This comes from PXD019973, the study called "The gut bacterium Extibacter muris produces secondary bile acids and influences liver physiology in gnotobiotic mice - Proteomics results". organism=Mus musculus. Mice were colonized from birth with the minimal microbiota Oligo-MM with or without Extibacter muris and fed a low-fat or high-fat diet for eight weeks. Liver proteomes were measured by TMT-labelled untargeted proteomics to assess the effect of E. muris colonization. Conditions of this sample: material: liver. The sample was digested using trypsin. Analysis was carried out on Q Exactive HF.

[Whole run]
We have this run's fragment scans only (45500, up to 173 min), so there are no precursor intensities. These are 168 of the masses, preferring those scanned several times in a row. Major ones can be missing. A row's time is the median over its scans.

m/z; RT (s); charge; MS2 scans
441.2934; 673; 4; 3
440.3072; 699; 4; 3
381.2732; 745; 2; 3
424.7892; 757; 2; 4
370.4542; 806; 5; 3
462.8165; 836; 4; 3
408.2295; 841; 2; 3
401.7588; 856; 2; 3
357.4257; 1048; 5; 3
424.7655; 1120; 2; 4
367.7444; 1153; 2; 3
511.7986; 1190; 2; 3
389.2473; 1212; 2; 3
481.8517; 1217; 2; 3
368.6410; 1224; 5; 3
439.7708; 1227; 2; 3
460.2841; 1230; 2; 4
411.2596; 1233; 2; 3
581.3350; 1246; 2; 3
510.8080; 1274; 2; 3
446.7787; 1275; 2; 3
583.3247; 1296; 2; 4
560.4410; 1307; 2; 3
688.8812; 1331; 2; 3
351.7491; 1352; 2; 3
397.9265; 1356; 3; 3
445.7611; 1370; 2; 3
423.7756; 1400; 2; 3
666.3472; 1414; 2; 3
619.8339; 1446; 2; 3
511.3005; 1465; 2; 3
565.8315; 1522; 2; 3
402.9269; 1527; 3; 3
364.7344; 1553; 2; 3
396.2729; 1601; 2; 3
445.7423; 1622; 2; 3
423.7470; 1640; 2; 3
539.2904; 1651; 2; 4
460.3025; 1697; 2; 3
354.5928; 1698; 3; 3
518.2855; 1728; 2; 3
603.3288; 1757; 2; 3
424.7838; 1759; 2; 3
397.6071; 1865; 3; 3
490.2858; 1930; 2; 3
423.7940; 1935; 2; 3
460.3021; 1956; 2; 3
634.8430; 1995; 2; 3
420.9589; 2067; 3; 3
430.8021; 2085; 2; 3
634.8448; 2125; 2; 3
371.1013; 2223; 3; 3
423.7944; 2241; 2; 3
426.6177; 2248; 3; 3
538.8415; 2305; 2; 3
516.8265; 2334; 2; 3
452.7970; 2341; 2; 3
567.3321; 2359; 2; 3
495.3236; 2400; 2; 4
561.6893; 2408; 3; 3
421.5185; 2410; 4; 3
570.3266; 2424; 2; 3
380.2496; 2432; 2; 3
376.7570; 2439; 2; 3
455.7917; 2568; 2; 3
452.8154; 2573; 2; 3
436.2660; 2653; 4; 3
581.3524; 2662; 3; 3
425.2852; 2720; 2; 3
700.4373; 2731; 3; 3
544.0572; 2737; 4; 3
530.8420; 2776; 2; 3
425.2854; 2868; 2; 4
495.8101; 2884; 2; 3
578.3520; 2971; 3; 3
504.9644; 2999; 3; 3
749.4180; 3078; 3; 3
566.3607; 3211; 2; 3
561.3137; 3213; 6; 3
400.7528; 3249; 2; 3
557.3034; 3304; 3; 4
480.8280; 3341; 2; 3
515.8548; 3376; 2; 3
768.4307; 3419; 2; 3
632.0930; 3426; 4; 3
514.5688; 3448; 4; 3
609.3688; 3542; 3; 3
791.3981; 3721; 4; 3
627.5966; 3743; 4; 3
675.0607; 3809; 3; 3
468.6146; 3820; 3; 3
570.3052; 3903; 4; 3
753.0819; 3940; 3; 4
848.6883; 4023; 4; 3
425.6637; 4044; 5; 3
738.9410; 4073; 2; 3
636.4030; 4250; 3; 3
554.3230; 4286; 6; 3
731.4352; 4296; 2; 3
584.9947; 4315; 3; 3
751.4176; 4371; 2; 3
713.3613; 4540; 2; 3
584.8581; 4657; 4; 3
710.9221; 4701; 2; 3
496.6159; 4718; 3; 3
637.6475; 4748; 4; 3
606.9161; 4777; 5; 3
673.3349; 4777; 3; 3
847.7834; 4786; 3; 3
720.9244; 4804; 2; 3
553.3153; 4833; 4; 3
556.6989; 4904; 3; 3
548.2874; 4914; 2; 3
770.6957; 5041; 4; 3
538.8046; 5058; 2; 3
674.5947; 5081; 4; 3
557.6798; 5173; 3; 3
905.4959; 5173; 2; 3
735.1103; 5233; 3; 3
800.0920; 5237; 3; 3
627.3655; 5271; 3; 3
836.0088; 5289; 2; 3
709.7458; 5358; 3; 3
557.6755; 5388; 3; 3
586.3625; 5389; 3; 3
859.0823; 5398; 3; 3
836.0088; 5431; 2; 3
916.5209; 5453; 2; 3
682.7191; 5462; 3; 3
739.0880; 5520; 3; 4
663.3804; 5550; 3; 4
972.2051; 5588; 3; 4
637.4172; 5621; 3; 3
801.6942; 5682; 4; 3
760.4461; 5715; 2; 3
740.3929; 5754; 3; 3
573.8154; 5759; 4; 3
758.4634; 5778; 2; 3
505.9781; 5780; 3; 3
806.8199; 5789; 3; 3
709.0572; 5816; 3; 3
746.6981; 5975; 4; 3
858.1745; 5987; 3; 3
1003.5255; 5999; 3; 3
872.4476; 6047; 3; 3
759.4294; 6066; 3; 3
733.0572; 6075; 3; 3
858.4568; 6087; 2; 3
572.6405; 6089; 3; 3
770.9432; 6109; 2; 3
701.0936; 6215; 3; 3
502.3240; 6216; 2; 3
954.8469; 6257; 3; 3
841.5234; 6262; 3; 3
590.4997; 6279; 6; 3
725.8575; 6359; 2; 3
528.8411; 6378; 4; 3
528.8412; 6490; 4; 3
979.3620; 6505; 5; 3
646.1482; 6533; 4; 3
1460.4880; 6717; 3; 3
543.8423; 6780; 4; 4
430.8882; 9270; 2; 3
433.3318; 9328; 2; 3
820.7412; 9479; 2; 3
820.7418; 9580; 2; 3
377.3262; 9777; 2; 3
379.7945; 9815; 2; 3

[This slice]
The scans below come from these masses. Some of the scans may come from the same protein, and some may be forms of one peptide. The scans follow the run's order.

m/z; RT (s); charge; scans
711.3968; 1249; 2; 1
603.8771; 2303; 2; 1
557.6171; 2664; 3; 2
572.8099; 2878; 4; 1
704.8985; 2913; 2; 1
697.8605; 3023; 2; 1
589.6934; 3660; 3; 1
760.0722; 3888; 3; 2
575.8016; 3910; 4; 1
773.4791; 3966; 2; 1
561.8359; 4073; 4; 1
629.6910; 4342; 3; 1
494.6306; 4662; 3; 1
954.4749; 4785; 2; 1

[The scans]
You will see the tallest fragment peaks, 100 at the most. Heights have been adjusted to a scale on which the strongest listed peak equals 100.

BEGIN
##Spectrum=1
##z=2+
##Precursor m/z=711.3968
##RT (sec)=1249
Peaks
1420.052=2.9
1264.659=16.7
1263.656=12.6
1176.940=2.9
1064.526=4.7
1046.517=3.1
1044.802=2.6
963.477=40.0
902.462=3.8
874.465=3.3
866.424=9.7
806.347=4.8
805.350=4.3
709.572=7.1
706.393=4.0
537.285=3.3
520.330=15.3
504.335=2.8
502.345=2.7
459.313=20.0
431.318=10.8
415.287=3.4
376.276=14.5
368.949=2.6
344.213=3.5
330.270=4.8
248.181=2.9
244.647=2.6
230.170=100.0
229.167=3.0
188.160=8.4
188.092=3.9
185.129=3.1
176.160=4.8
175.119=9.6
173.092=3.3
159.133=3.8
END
Likeliest peptide: K(tmt)TPC(cam)GEGSK(tmt)
How sure: medium
Not ruled out: (tmt)-KTPC(cam)GEGSK(tmt) [very low]
The site of the modification is ambiguous.
Fragment assignments (first sequence):
376.28	y1
520.33	y3
706.39	y5
866.42	y6
963.48	y7
1064.53	y8
459.31	b2
902.46	b6
1046.52	b8
330.27	a1
431.32	a2
874.47	a6
230.17	cleaved tag

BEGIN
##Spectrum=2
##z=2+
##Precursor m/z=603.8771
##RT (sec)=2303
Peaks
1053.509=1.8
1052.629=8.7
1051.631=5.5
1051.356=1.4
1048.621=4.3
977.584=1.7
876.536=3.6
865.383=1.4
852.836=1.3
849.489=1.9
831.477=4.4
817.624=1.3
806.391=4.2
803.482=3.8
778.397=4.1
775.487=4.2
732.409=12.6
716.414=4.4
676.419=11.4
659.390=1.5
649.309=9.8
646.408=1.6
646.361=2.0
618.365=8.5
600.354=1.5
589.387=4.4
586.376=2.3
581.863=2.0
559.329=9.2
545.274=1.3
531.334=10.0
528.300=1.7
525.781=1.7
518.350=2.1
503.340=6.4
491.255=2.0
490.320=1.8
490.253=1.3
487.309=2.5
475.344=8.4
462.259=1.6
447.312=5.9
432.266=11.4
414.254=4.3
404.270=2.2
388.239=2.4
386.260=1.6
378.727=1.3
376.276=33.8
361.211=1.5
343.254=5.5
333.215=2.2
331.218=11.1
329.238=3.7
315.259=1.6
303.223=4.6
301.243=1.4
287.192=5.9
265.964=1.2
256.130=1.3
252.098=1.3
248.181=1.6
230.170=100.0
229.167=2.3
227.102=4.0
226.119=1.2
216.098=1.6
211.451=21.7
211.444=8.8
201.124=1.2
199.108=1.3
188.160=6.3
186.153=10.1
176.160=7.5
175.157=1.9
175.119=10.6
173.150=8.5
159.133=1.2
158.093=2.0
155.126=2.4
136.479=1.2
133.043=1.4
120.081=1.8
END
Likeliest peptide: (tmt)-TTVSNVK(tmt)
How sure: high
Not ruled out: none in contention
Fragment assignments:
376.28	y1
475.34	y2
589.39	y3
676.42	y4
775.49	y5
876.54	y6
331.22	b1
432.27	b2
531.33	b3
618.37	b4
732.41	b5
831.48	b6
659.39	y4-NH3
414.25	b2-H2O
600.35	b4-H2O
303.22	a1
404.27	a2
503.34	a3
803.48	a6
230.17	cleaved tag
Probably co-isolated: (tmt)-LTDSC(cam)VQR (2+, m/z 604.32): y1 175.12, b3 559.33, b4 646.36, y5 649.31, b5 806.39, y7 865.38

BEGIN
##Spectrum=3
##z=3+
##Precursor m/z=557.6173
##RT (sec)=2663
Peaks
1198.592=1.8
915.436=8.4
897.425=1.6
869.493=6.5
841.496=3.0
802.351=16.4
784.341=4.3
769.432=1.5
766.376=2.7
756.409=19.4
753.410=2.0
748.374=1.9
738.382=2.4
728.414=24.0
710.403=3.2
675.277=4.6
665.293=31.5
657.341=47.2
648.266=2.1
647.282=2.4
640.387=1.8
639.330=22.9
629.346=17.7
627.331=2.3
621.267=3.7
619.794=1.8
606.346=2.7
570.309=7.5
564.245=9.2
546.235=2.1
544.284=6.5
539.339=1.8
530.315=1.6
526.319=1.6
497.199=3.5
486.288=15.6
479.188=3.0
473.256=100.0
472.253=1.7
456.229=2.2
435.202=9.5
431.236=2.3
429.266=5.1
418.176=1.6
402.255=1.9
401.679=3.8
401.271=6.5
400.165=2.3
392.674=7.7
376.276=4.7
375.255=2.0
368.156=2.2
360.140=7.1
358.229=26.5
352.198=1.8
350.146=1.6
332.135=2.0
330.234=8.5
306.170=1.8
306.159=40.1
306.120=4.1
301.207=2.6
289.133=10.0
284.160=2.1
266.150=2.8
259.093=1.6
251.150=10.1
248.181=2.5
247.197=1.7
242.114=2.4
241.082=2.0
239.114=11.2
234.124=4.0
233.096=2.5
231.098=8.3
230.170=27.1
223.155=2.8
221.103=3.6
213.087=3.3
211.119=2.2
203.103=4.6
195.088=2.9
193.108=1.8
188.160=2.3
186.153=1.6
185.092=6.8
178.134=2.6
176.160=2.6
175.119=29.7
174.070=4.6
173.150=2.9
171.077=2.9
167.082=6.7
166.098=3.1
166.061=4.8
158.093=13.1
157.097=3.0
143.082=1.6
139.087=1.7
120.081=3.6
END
Likeliest peptide: (tmt)-QDPSVLHTEEMR
How sure: high
Not ruled out: none in contention
Fragment assignments:
175.12	y1
306.16	y2
435.20	y3
564.25	y4
665.29	y5
802.35	y6
401.68	y6++
915.44	y7
1198.59	y10
358.23	b1
473.26	b2
570.31	b3
657.34	b4
756.41	b5
869.49	b6
158.09	y1-NH3
289.13	y2-NH3
418.18	y3-NH3
546.24	y4-H2O
647.28	y5-H2O
648.27	y5-NH3
784.34	y6-H2O
392.67	y6-H2O++
897.43	y7-H2O
456.23	b2-NH3
639.33	b4-H2O
330.23	a1
629.35	a4
728.41	a5
841.50	a6
157.10	int. PS-CO
167.08	int. PS-H2O
185.09	int. PS
203.10	int. TE-CO
211.12	int. HT-CO
213.09	int. DP
221.10	int. HT-H2O
223.16	int. LH-CO
231.10	int. TE
239.11	int. HT
241.08	int. EE-H2O
251.15	int. LH
259.09	int. EE
266.15	int. PSV-H2O
284.16	int. PSV
350.15	int. HTE-H2O
352.20	int. LHT
360.14	int. TEE
368.16	int. HTE
497.20	int. HTEE
230.17	cleaved tag

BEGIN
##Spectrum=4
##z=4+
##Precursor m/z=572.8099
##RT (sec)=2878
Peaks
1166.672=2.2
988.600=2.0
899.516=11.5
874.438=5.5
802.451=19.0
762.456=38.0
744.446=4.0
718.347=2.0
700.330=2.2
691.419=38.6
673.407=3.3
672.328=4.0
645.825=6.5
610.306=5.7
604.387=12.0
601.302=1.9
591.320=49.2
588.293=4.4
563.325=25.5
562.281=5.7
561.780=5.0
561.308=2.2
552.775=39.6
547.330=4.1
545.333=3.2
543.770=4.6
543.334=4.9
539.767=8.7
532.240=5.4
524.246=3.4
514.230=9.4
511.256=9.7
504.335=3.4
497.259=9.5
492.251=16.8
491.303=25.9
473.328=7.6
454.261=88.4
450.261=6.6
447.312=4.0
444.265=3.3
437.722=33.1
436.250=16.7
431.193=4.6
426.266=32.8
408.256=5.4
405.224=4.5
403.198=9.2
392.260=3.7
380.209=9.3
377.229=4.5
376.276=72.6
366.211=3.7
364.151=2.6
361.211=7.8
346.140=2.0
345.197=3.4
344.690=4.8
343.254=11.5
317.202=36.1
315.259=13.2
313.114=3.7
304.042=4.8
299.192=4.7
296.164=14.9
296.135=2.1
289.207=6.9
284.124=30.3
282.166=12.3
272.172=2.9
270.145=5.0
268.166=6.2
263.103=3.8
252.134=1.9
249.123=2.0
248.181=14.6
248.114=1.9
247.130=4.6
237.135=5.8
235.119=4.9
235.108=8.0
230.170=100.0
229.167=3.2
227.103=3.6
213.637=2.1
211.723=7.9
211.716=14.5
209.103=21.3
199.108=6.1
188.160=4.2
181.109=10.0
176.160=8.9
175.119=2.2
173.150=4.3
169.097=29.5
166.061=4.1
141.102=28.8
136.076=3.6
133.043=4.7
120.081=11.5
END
Likeliest peptide: (tmt)-SHHPADFTPAVHASLDK(tmt)
How sure: high
Not ruled out: none in contention
Fragment assignments:
376.28	y1
491.30	y2
604.39	y3
691.42	y4
762.46	y5
899.52	y6
450.26	y6++
1166.67	y9
317.20	b1
454.26	b2
591.32	b3
296.16	b3++
344.69	b4++
380.21	b5++
874.44	b6
437.72	b6++
511.26	b7++
561.78	b8++
610.31	b9++
645.83	b10++
562.28	b14+++
673.41	y4-H2O
744.45	y5-H2O
436.25	b2-H2O
552.78	b8-H2O++
601.30	b9-H2O++
289.21	a1
426.27	a2
563.33	a3
141.10	int. PA-CO
169.10	int. PA
181.11	int. HA-CO
199.11	int. TP
209.10	int. HA
235.11	int. DF-CO
235.12	int. HP
237.14	int. VH
249.12	int. FT
252.13	int. TPA-H2O
263.10	int. DF
268.17	int. PAV
270.15	int. TPA
284.12	int. PAD
296.14	int. HAS
346.14	int. DFT-H2O
364.15	int. DFT
405.22	int. PAVH
431.19	int. PADF
532.24	int. PADFT
120.08	Imm-F
230.17	cleaved tag

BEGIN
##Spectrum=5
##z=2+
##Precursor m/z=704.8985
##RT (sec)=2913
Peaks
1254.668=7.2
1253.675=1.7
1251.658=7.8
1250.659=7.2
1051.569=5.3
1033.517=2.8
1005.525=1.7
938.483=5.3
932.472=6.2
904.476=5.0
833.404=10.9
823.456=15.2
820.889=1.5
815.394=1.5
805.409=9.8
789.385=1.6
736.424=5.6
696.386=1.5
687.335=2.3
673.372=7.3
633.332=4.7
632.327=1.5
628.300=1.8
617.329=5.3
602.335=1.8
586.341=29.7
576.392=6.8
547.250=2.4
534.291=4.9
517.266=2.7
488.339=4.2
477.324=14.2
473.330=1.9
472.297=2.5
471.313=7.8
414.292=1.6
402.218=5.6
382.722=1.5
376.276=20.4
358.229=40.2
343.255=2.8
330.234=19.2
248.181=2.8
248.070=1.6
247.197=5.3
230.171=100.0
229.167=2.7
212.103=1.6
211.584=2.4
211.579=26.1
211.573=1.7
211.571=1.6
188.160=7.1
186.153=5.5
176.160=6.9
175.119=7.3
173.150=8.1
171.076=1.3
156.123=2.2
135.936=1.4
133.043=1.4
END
Likeliest peptide: (tmt)-QLDSC(cam)VTK(tmt)
How sure: high
Not ruled out: none in contention
Fragment assignments:
376.28	y1
477.32	y2
576.39	y3
736.42	y4
823.46	y5
938.48	y6
1051.57	y7
358.23	b1
471.31	b2
586.34	b3
673.37	b4
833.40	b5
932.47	b6
1033.52	b7
815.39	b5-H2O
330.23	a1
805.41	a5
904.48	a6
1005.53	a7
696.39	parent-NH3++
248.07	int. SC(cam)
133.04	Imm-C(cam)
230.17	cleaved tag

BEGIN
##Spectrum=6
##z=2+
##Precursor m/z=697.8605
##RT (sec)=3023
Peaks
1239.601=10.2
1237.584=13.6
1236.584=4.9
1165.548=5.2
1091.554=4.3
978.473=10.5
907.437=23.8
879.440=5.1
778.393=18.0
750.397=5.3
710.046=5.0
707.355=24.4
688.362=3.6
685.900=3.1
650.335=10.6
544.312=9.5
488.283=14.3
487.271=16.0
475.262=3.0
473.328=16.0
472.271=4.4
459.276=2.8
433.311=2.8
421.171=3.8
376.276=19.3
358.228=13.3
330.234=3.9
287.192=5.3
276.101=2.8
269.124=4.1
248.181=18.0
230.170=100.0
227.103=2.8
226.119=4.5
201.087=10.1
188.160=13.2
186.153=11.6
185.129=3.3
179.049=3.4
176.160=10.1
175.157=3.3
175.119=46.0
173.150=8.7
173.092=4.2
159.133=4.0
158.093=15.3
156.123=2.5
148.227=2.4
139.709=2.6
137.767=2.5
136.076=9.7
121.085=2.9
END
Likeliest peptide: (tmt)-GAEYGAEALER
How sure: high
Not ruled out: none in contention
Fragment assignments:
175.12	y1
488.28	y4
688.36	y6
287.19	b1
358.23	b2
487.27	b3
650.34	b4
707.36	b5
778.39	b6
907.44	b7
978.47	b8
1091.55	b9
158.09	y1-NH3
330.23	a2
459.28	a3
750.40	a6
879.44	a7
173.09	int. AE-CO
185.13	int. AL
201.09	int. AE
421.17	int. AEYG
136.08	Imm-Y
230.17	cleaved tag

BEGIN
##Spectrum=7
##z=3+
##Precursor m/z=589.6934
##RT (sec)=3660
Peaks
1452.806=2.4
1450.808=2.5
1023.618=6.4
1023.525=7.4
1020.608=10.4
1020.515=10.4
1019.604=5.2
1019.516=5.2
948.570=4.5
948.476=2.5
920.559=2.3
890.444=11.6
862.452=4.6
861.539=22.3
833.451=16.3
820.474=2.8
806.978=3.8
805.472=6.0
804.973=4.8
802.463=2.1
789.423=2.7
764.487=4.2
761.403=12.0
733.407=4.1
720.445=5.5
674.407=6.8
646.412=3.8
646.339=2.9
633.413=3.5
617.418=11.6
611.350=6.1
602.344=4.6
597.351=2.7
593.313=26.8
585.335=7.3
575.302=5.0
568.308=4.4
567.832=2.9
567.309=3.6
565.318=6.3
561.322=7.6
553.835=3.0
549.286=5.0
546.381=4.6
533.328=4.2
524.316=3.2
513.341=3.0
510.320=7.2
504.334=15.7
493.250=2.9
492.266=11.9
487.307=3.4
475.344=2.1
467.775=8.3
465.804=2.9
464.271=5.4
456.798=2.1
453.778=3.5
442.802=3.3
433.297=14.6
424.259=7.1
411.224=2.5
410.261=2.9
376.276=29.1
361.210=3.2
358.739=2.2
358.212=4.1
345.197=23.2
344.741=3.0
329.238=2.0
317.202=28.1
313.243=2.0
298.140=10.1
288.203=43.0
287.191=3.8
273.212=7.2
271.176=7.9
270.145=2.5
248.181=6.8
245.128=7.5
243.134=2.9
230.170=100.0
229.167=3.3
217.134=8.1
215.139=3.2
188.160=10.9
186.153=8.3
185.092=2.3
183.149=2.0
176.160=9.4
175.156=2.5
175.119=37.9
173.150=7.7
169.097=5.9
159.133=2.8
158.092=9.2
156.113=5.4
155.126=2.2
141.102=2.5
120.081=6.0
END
Likeliest peptide: (tmt)-MK(tmt)ESLSSIGK(tmt)
How sure: fairly high
Not ruled out: none in contention
Fragment assignments:
376.28	y1
433.30	y2
546.38	y3
633.41	y4
720.45	y5
920.56	y7
361.21	b1
424.26	b3++
467.78	b4++
524.32	b5++
567.83	b6++
611.35	b7++
602.34	b7-H2O++
230.17	cleaved tag
Probably co-isolated: (tmt)-DFTPAELR (2+, m/z 589.32): y1 175.12, y2 288.20, b2 492.27, y5 585.34, b3 593.31, b5 761.40, y7 833.45, b6 890.44

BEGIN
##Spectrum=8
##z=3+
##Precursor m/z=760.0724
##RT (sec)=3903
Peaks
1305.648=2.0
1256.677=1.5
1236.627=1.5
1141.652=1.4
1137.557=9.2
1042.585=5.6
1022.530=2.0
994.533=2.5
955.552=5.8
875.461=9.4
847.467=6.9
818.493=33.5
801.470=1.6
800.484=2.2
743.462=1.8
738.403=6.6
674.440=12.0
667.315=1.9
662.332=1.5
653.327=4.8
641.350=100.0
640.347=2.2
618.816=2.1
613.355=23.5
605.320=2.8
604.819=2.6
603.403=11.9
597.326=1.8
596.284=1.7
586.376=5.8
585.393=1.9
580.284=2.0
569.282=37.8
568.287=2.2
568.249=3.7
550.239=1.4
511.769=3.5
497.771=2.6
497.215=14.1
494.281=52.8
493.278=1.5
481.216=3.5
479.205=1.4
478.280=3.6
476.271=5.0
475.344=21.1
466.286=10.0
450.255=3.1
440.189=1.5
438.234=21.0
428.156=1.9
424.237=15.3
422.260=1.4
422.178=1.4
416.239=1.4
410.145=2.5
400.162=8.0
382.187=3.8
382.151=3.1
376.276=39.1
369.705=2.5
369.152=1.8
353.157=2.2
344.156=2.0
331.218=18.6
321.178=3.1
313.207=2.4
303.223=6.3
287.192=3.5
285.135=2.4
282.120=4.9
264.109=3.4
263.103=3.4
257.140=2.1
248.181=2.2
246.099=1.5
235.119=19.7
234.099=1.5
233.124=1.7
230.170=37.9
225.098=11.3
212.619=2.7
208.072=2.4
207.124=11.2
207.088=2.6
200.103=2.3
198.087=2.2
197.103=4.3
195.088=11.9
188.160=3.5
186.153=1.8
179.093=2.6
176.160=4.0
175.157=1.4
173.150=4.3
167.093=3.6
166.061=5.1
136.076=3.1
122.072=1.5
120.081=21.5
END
Likeliest peptide: (tmt)-TYFPHFDVSHGSAQVK(tmt)
How sure: high
Not ruled out: none in contention
Fragment assignments:
376.28	y1
475.34	y2
603.40	y3
674.44	y4
818.49	y6
955.55	y7
478.28	y7++
1042.59	y8
1141.65	y9
1256.68	y10
331.22	b1
494.28	b2
641.35	b3
738.40	b4
875.46	b5
438.23	b5++
1022.53	b6
511.77	b6++
1137.56	b7
569.28	b7++
1236.63	b8
618.82	b8++
662.33	b9++
585.39	y3-H2O
586.38	y3-NH3
743.46	y5-H2O
800.48	y6-H2O
801.47	y6-NH3
476.27	b2-H2O
1305.65	b9-H2O
653.33	b9-H2O++
303.22	a1
466.29	a2
613.36	a3
847.47	a5
994.53	a6
167.09	int. HG-CO
195.09	int. HG
197.10	int. SH-CO
200.10	int. AQ
207.09	int. SH-H2O
207.12	int. PH-CO
225.10	int. SH
235.12	int. PH
257.14	int. HF-CO
263.10	int. FD
264.11	int. SHG-H2O
282.12	int. SHG
285.14	int. HF
344.16	int. GSAQ
353.16	int. HGSA
369.15	int. SHGS
382.19	int. FPH
400.16	int. HFD
497.22	int. PHFD
596.28	int. PHFDV
120.08	Imm-F
136.08	Imm-Y
230.17	cleaved tag

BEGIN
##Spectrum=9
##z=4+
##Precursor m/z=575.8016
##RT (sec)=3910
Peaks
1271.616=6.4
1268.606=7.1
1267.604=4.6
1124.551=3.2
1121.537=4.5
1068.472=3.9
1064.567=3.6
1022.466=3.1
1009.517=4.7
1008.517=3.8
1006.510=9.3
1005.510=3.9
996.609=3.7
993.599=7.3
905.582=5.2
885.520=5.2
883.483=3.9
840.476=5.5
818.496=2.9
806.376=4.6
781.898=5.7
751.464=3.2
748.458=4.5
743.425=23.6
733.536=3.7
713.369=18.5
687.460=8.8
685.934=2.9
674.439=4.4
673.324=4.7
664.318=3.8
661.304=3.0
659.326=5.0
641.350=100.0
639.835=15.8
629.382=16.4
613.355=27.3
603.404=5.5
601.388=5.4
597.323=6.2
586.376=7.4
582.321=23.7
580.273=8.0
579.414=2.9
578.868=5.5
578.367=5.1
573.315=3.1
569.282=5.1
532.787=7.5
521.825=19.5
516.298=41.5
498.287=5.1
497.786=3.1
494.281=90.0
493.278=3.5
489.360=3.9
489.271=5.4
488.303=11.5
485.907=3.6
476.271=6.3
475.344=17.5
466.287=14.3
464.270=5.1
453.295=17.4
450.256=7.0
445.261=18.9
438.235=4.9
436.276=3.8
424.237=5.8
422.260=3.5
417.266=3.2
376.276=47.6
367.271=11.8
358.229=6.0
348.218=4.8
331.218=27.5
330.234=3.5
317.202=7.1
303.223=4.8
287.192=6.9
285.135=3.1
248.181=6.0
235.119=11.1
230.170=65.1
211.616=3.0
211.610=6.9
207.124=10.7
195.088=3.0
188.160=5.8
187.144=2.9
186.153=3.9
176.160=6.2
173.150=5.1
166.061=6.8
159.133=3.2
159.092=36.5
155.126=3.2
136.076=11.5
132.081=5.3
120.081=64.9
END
Likeliest peptide: not identified

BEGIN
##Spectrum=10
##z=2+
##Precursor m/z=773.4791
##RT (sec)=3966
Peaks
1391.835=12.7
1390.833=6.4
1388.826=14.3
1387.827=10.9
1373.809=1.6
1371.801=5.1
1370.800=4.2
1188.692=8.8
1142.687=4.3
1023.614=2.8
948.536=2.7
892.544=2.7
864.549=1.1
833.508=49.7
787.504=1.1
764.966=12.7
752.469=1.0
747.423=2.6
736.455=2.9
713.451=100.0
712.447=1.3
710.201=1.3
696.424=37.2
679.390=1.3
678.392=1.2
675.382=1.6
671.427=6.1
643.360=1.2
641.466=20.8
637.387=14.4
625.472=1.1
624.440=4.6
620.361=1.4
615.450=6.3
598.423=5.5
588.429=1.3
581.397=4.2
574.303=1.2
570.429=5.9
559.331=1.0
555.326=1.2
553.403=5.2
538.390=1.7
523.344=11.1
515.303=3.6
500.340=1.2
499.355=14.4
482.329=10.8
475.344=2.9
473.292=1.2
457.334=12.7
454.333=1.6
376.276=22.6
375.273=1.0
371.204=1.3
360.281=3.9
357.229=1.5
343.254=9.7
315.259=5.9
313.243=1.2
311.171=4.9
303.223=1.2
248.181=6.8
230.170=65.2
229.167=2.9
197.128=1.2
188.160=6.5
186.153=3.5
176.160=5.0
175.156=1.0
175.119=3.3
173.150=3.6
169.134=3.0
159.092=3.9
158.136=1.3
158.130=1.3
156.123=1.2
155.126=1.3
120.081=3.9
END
Likeliest peptide: (tmt)-LRVDPVNFK(tmt)
How sure: high
Not ruled out: none in contention
Fragment assignments:
376.28	y1
523.34	y2
637.39	y3
736.46	y4
833.51	y5
948.54	y6
343.25	b1
499.36	b2
598.42	b3
713.45	b4
357.23	b4++
1023.61	b7
620.36	y3-NH3
515.30	y7-H2O++
482.33	b2-NH3
581.40	b3-NH3
696.42	b4-NH3
892.54	b6-NH3
315.26	a1
570.43	a3
764.97	parent-NH3++
169.13	int. PV-CO
197.13	int. PV
311.17	int. PVN
371.20	int. RVD
120.08	Imm-F
230.17	cleaved tag

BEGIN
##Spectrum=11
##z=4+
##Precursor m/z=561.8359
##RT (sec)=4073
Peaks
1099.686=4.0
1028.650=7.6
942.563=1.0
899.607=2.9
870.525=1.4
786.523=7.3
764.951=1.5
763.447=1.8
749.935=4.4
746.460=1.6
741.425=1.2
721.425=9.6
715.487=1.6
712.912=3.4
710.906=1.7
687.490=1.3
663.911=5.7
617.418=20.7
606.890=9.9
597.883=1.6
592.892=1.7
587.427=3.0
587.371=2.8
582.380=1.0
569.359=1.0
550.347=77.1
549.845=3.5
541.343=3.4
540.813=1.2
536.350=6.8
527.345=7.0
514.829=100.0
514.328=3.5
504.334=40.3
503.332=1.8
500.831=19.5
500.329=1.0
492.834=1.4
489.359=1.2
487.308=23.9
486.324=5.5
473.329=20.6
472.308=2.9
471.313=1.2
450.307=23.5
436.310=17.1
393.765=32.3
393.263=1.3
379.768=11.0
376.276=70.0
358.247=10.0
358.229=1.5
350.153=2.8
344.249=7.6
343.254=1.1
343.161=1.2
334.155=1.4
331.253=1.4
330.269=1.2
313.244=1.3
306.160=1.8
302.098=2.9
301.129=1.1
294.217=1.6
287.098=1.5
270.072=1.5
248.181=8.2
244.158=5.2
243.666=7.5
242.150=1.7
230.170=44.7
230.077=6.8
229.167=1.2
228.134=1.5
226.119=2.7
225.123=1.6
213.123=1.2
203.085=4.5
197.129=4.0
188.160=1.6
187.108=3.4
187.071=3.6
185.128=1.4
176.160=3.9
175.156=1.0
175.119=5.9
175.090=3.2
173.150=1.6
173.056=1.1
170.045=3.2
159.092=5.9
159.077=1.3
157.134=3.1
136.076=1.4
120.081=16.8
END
Likeliest peptide: (tmt)-K(tmt)GAAIEALNDGELQK(tmt)
How sure: high
Not ruled out: none in contention
Fragment assignments:
376.28	y1
504.33	y2
617.42	y3
746.46	y4
587.43	b1
294.22	b1++
715.49	b3
358.25	b3++
786.52	b4
393.77	b4++
899.61	b5
450.31	b5++
1028.65	b6
514.83	b6++
1099.69	b7
550.35	b7++
606.89	b8++
663.91	b9++
721.43	b10++
749.94	b11++
486.32	y2-H2O
487.31	y2-NH3
244.16	y2-NH3++
541.34	b7-H2O++
597.88	b8-H2O++
712.91	b10-NH3++
741.43	b11-NH3++
687.49	a3
157.13	int. AI-CO
159.08	int. GE-CO
173.06	int. DG
185.13	int. AI
187.07	int. GE
228.13	int. LN
230.08	int. ND
242.15	int. LQ
287.10	int. NDG
302.10	int. DGE
343.16	int. LND
230.17	cleaved tag

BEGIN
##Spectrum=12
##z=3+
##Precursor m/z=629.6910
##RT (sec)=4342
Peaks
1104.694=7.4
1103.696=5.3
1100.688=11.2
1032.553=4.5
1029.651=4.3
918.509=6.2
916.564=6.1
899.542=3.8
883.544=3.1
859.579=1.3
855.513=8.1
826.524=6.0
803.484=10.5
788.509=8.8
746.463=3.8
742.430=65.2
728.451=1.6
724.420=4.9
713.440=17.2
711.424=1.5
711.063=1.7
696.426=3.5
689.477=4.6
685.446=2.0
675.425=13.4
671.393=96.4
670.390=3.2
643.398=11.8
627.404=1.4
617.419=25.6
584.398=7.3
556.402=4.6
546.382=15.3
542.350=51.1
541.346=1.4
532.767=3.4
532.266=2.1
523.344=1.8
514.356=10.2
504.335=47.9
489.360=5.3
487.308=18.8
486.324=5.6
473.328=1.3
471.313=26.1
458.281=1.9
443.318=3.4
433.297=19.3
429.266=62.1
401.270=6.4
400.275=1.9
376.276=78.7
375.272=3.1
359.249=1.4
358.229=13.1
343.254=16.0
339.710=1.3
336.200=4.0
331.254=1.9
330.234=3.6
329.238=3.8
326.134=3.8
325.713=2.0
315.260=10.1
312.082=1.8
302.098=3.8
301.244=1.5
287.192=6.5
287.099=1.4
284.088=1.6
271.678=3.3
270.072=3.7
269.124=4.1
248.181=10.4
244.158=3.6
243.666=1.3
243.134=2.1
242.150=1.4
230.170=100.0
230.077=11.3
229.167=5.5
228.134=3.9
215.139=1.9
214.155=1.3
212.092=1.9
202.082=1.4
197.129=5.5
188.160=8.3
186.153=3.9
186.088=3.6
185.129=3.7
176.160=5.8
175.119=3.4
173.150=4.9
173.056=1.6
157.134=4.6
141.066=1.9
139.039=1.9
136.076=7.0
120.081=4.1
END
Compared with scan 11, this peptide measures about 357.26 Da lighter. Shared peaks include that scan's y1, y2, y3 and y4. Shifted by that mass: that scan's b3 to 358.23 (b2 here), b4 to 429.27 (b3 here), b5 to 542.35 (b4 here), b6 to 671.39 (b5 here), b7 to 742.43 (b6 here).
Likeliest peptide: (tmt)-GAAIEALNDGELQK(tmt)
How sure: high
Not ruled out: none in contention
Fragment assignments:
376.28	y1
504.34	y2
617.42	y3
746.46	y4
803.48	y5
918.51	y6
1032.55	y7
287.19	b1
358.23	b2
429.27	b3
542.35	b4
671.39	b5
742.43	b6
855.51	b7
359.25	y1-NH3
486.32	y2-H2O
487.31	y2-NH3
244.16	y2-NH3++
728.45	y4-H2O
724.42	b6-H2O
330.23	a2
401.27	a3
514.36	a4
643.40	a5
157.13	int. AI-CO
173.06	int. DG
185.13	int. AI
202.08	int. ND-CO
214.16	int. LQ-CO
215.14	int. IE-CO
228.13	int. LN
230.08	int. ND
242.15	int. LQ
243.13	int. IE
284.09	int. DGE-H2O
287.10	int. NDG
302.10	int. DGE
230.17	cleaved tag

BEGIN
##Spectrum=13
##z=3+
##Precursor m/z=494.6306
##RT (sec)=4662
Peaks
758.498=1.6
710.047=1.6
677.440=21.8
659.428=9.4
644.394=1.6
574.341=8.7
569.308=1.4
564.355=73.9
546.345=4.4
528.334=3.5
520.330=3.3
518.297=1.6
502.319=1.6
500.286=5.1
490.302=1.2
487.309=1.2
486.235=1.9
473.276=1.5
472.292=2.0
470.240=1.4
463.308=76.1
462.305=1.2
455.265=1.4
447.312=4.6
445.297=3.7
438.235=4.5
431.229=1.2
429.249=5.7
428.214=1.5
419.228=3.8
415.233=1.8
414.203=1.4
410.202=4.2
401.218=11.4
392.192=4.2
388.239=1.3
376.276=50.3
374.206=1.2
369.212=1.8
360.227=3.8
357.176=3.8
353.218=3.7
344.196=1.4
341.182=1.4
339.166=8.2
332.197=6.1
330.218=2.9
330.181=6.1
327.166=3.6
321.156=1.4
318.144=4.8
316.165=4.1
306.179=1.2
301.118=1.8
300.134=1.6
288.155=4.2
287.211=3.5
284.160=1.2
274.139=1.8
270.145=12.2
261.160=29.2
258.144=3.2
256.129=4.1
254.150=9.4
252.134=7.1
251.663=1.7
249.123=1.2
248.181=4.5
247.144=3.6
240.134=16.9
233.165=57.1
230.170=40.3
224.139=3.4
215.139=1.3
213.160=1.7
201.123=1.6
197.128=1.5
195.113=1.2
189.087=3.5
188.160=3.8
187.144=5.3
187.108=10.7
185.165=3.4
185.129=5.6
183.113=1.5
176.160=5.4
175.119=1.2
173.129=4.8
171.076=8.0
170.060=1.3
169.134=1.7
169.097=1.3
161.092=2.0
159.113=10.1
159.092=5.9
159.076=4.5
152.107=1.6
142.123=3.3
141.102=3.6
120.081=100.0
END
Likeliest peptide: FLASVSTVLTSK(tmt)
How sure: low
Not ruled out: FIASVSTVLTSK(tmt) [low]
Mass alone cannot separate the I and L versions.
Fragment assignments (first sequence):
376.28	y1
463.31	y2
564.36	y3
677.44	y4
261.16	b2
332.20	b3
419.23	b4
518.30	b5
445.30	y2-H2O
546.35	y3-H2O
659.43	y4-H2O
330.22	y4-H2O++
758.50	y5-H2O
401.22	b4-H2O
500.29	b5-H2O
233.17	a2
490.30	a5
159.08	int. AS
159.11	int. SV-CO
161.09	int. ST-CO
169.10	int. SV-H2O
171.08	int. ST-H2O
173.13	int. TV-CO
183.11	int. TV-H2O
185.13	int. LA
185.17	int. VL-CO
187.11	int. SV
187.14	int. LT-CO
189.09	int. ST
197.13	int. LT-H2O
201.12	int. TV
213.16	int. VL
215.14	int. LT
240.13	int. ASV-H2O
256.13	int. SVS-H2O
258.14	int. ASV
270.15	int. VST-H2O
274.14	int. SVS
288.16	int. VST
120.08	Imm-F
230.17	cleaved tag

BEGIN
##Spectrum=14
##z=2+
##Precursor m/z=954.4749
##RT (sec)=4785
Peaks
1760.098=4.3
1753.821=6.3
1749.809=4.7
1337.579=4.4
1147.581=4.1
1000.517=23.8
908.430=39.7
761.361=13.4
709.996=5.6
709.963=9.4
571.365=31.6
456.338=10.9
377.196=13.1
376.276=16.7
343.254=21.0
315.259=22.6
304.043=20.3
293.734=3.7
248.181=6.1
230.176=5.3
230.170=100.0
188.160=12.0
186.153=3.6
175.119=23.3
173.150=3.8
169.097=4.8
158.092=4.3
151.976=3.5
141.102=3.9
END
Likeliest peptide: (tmt)-ILDQGEDFPASEMAR
How sure: high
Not ruled out: none in contention
Fragment assignments:
175.12	y1
377.20	y3
761.36	y7
908.43	y8
1337.58	y12
343.25	b1
456.34	b2
571.37	b3
1000.52	b7
1147.58	b8
158.09	y1-NH3
315.26	a1
141.10	int. PA-CO
169.10	int. PA
230.17	cleaved tag

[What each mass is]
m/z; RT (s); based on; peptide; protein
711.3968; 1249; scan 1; K(tmt)TPC(cam)GEGSK(tmt) (site uncertain); Rps20
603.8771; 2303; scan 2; (tmt)-TTVSNVK(tmt); Gpx3
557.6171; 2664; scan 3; (tmt)-QDPSVLHTEEMR; St13
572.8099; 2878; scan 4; (tmt)-SHHPADFTPAVHASLDK(tmt); Hba (or a close relative)
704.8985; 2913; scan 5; (tmt)-QLDSC(cam)VTK(tmt); Fam136a
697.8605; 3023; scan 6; (tmt)-GAEYGAEALER; Hba (or a close relative)
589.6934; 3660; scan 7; (tmt)-MK(tmt)ESLSSIGK(tmt); Fam136a
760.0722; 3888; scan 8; (tmt)-TYFPHFDVSHGSAQVK(tmt); Hba (or a close relative)
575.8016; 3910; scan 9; unknown; -
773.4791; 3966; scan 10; (tmt)-LRVDPVNFK(tmt); Hba (or a close relative)
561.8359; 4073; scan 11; (tmt)-K(tmt)GAAIEALNDGELQK(tmt); St13
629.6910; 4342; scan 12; (tmt)-GAAIEALNDGELQK(tmt); St13
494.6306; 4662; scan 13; FLASVSTVLTSK(tmt) (I or L uncertain); Hba (or a close relative)
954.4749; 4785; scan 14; (tmt)-ILDQGEDFPASEMAR; Erp29

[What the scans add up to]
- Scans 3, 11 and 12: 3 peptides of Hsc70-interacting protein (St13, Q99L47). These scans cover residues 18-29 and 117-131 of its 371 residues.
- Scans 4, 6, 8, 10 and 13: 5 peptides of Hemoglobin subunit alpha (Hba, P01942). These scans cover residues 22-32, 42-57, 92-100 and 112-140 of its 142 residues. 1 of the peptides could also come from a close relative.
- Scans 5 and 7: 2 peptides of Protein FAM136A (Fam136a, Q9CR98). These scans cover residues 106-113 and 129-138 of its 138 residues.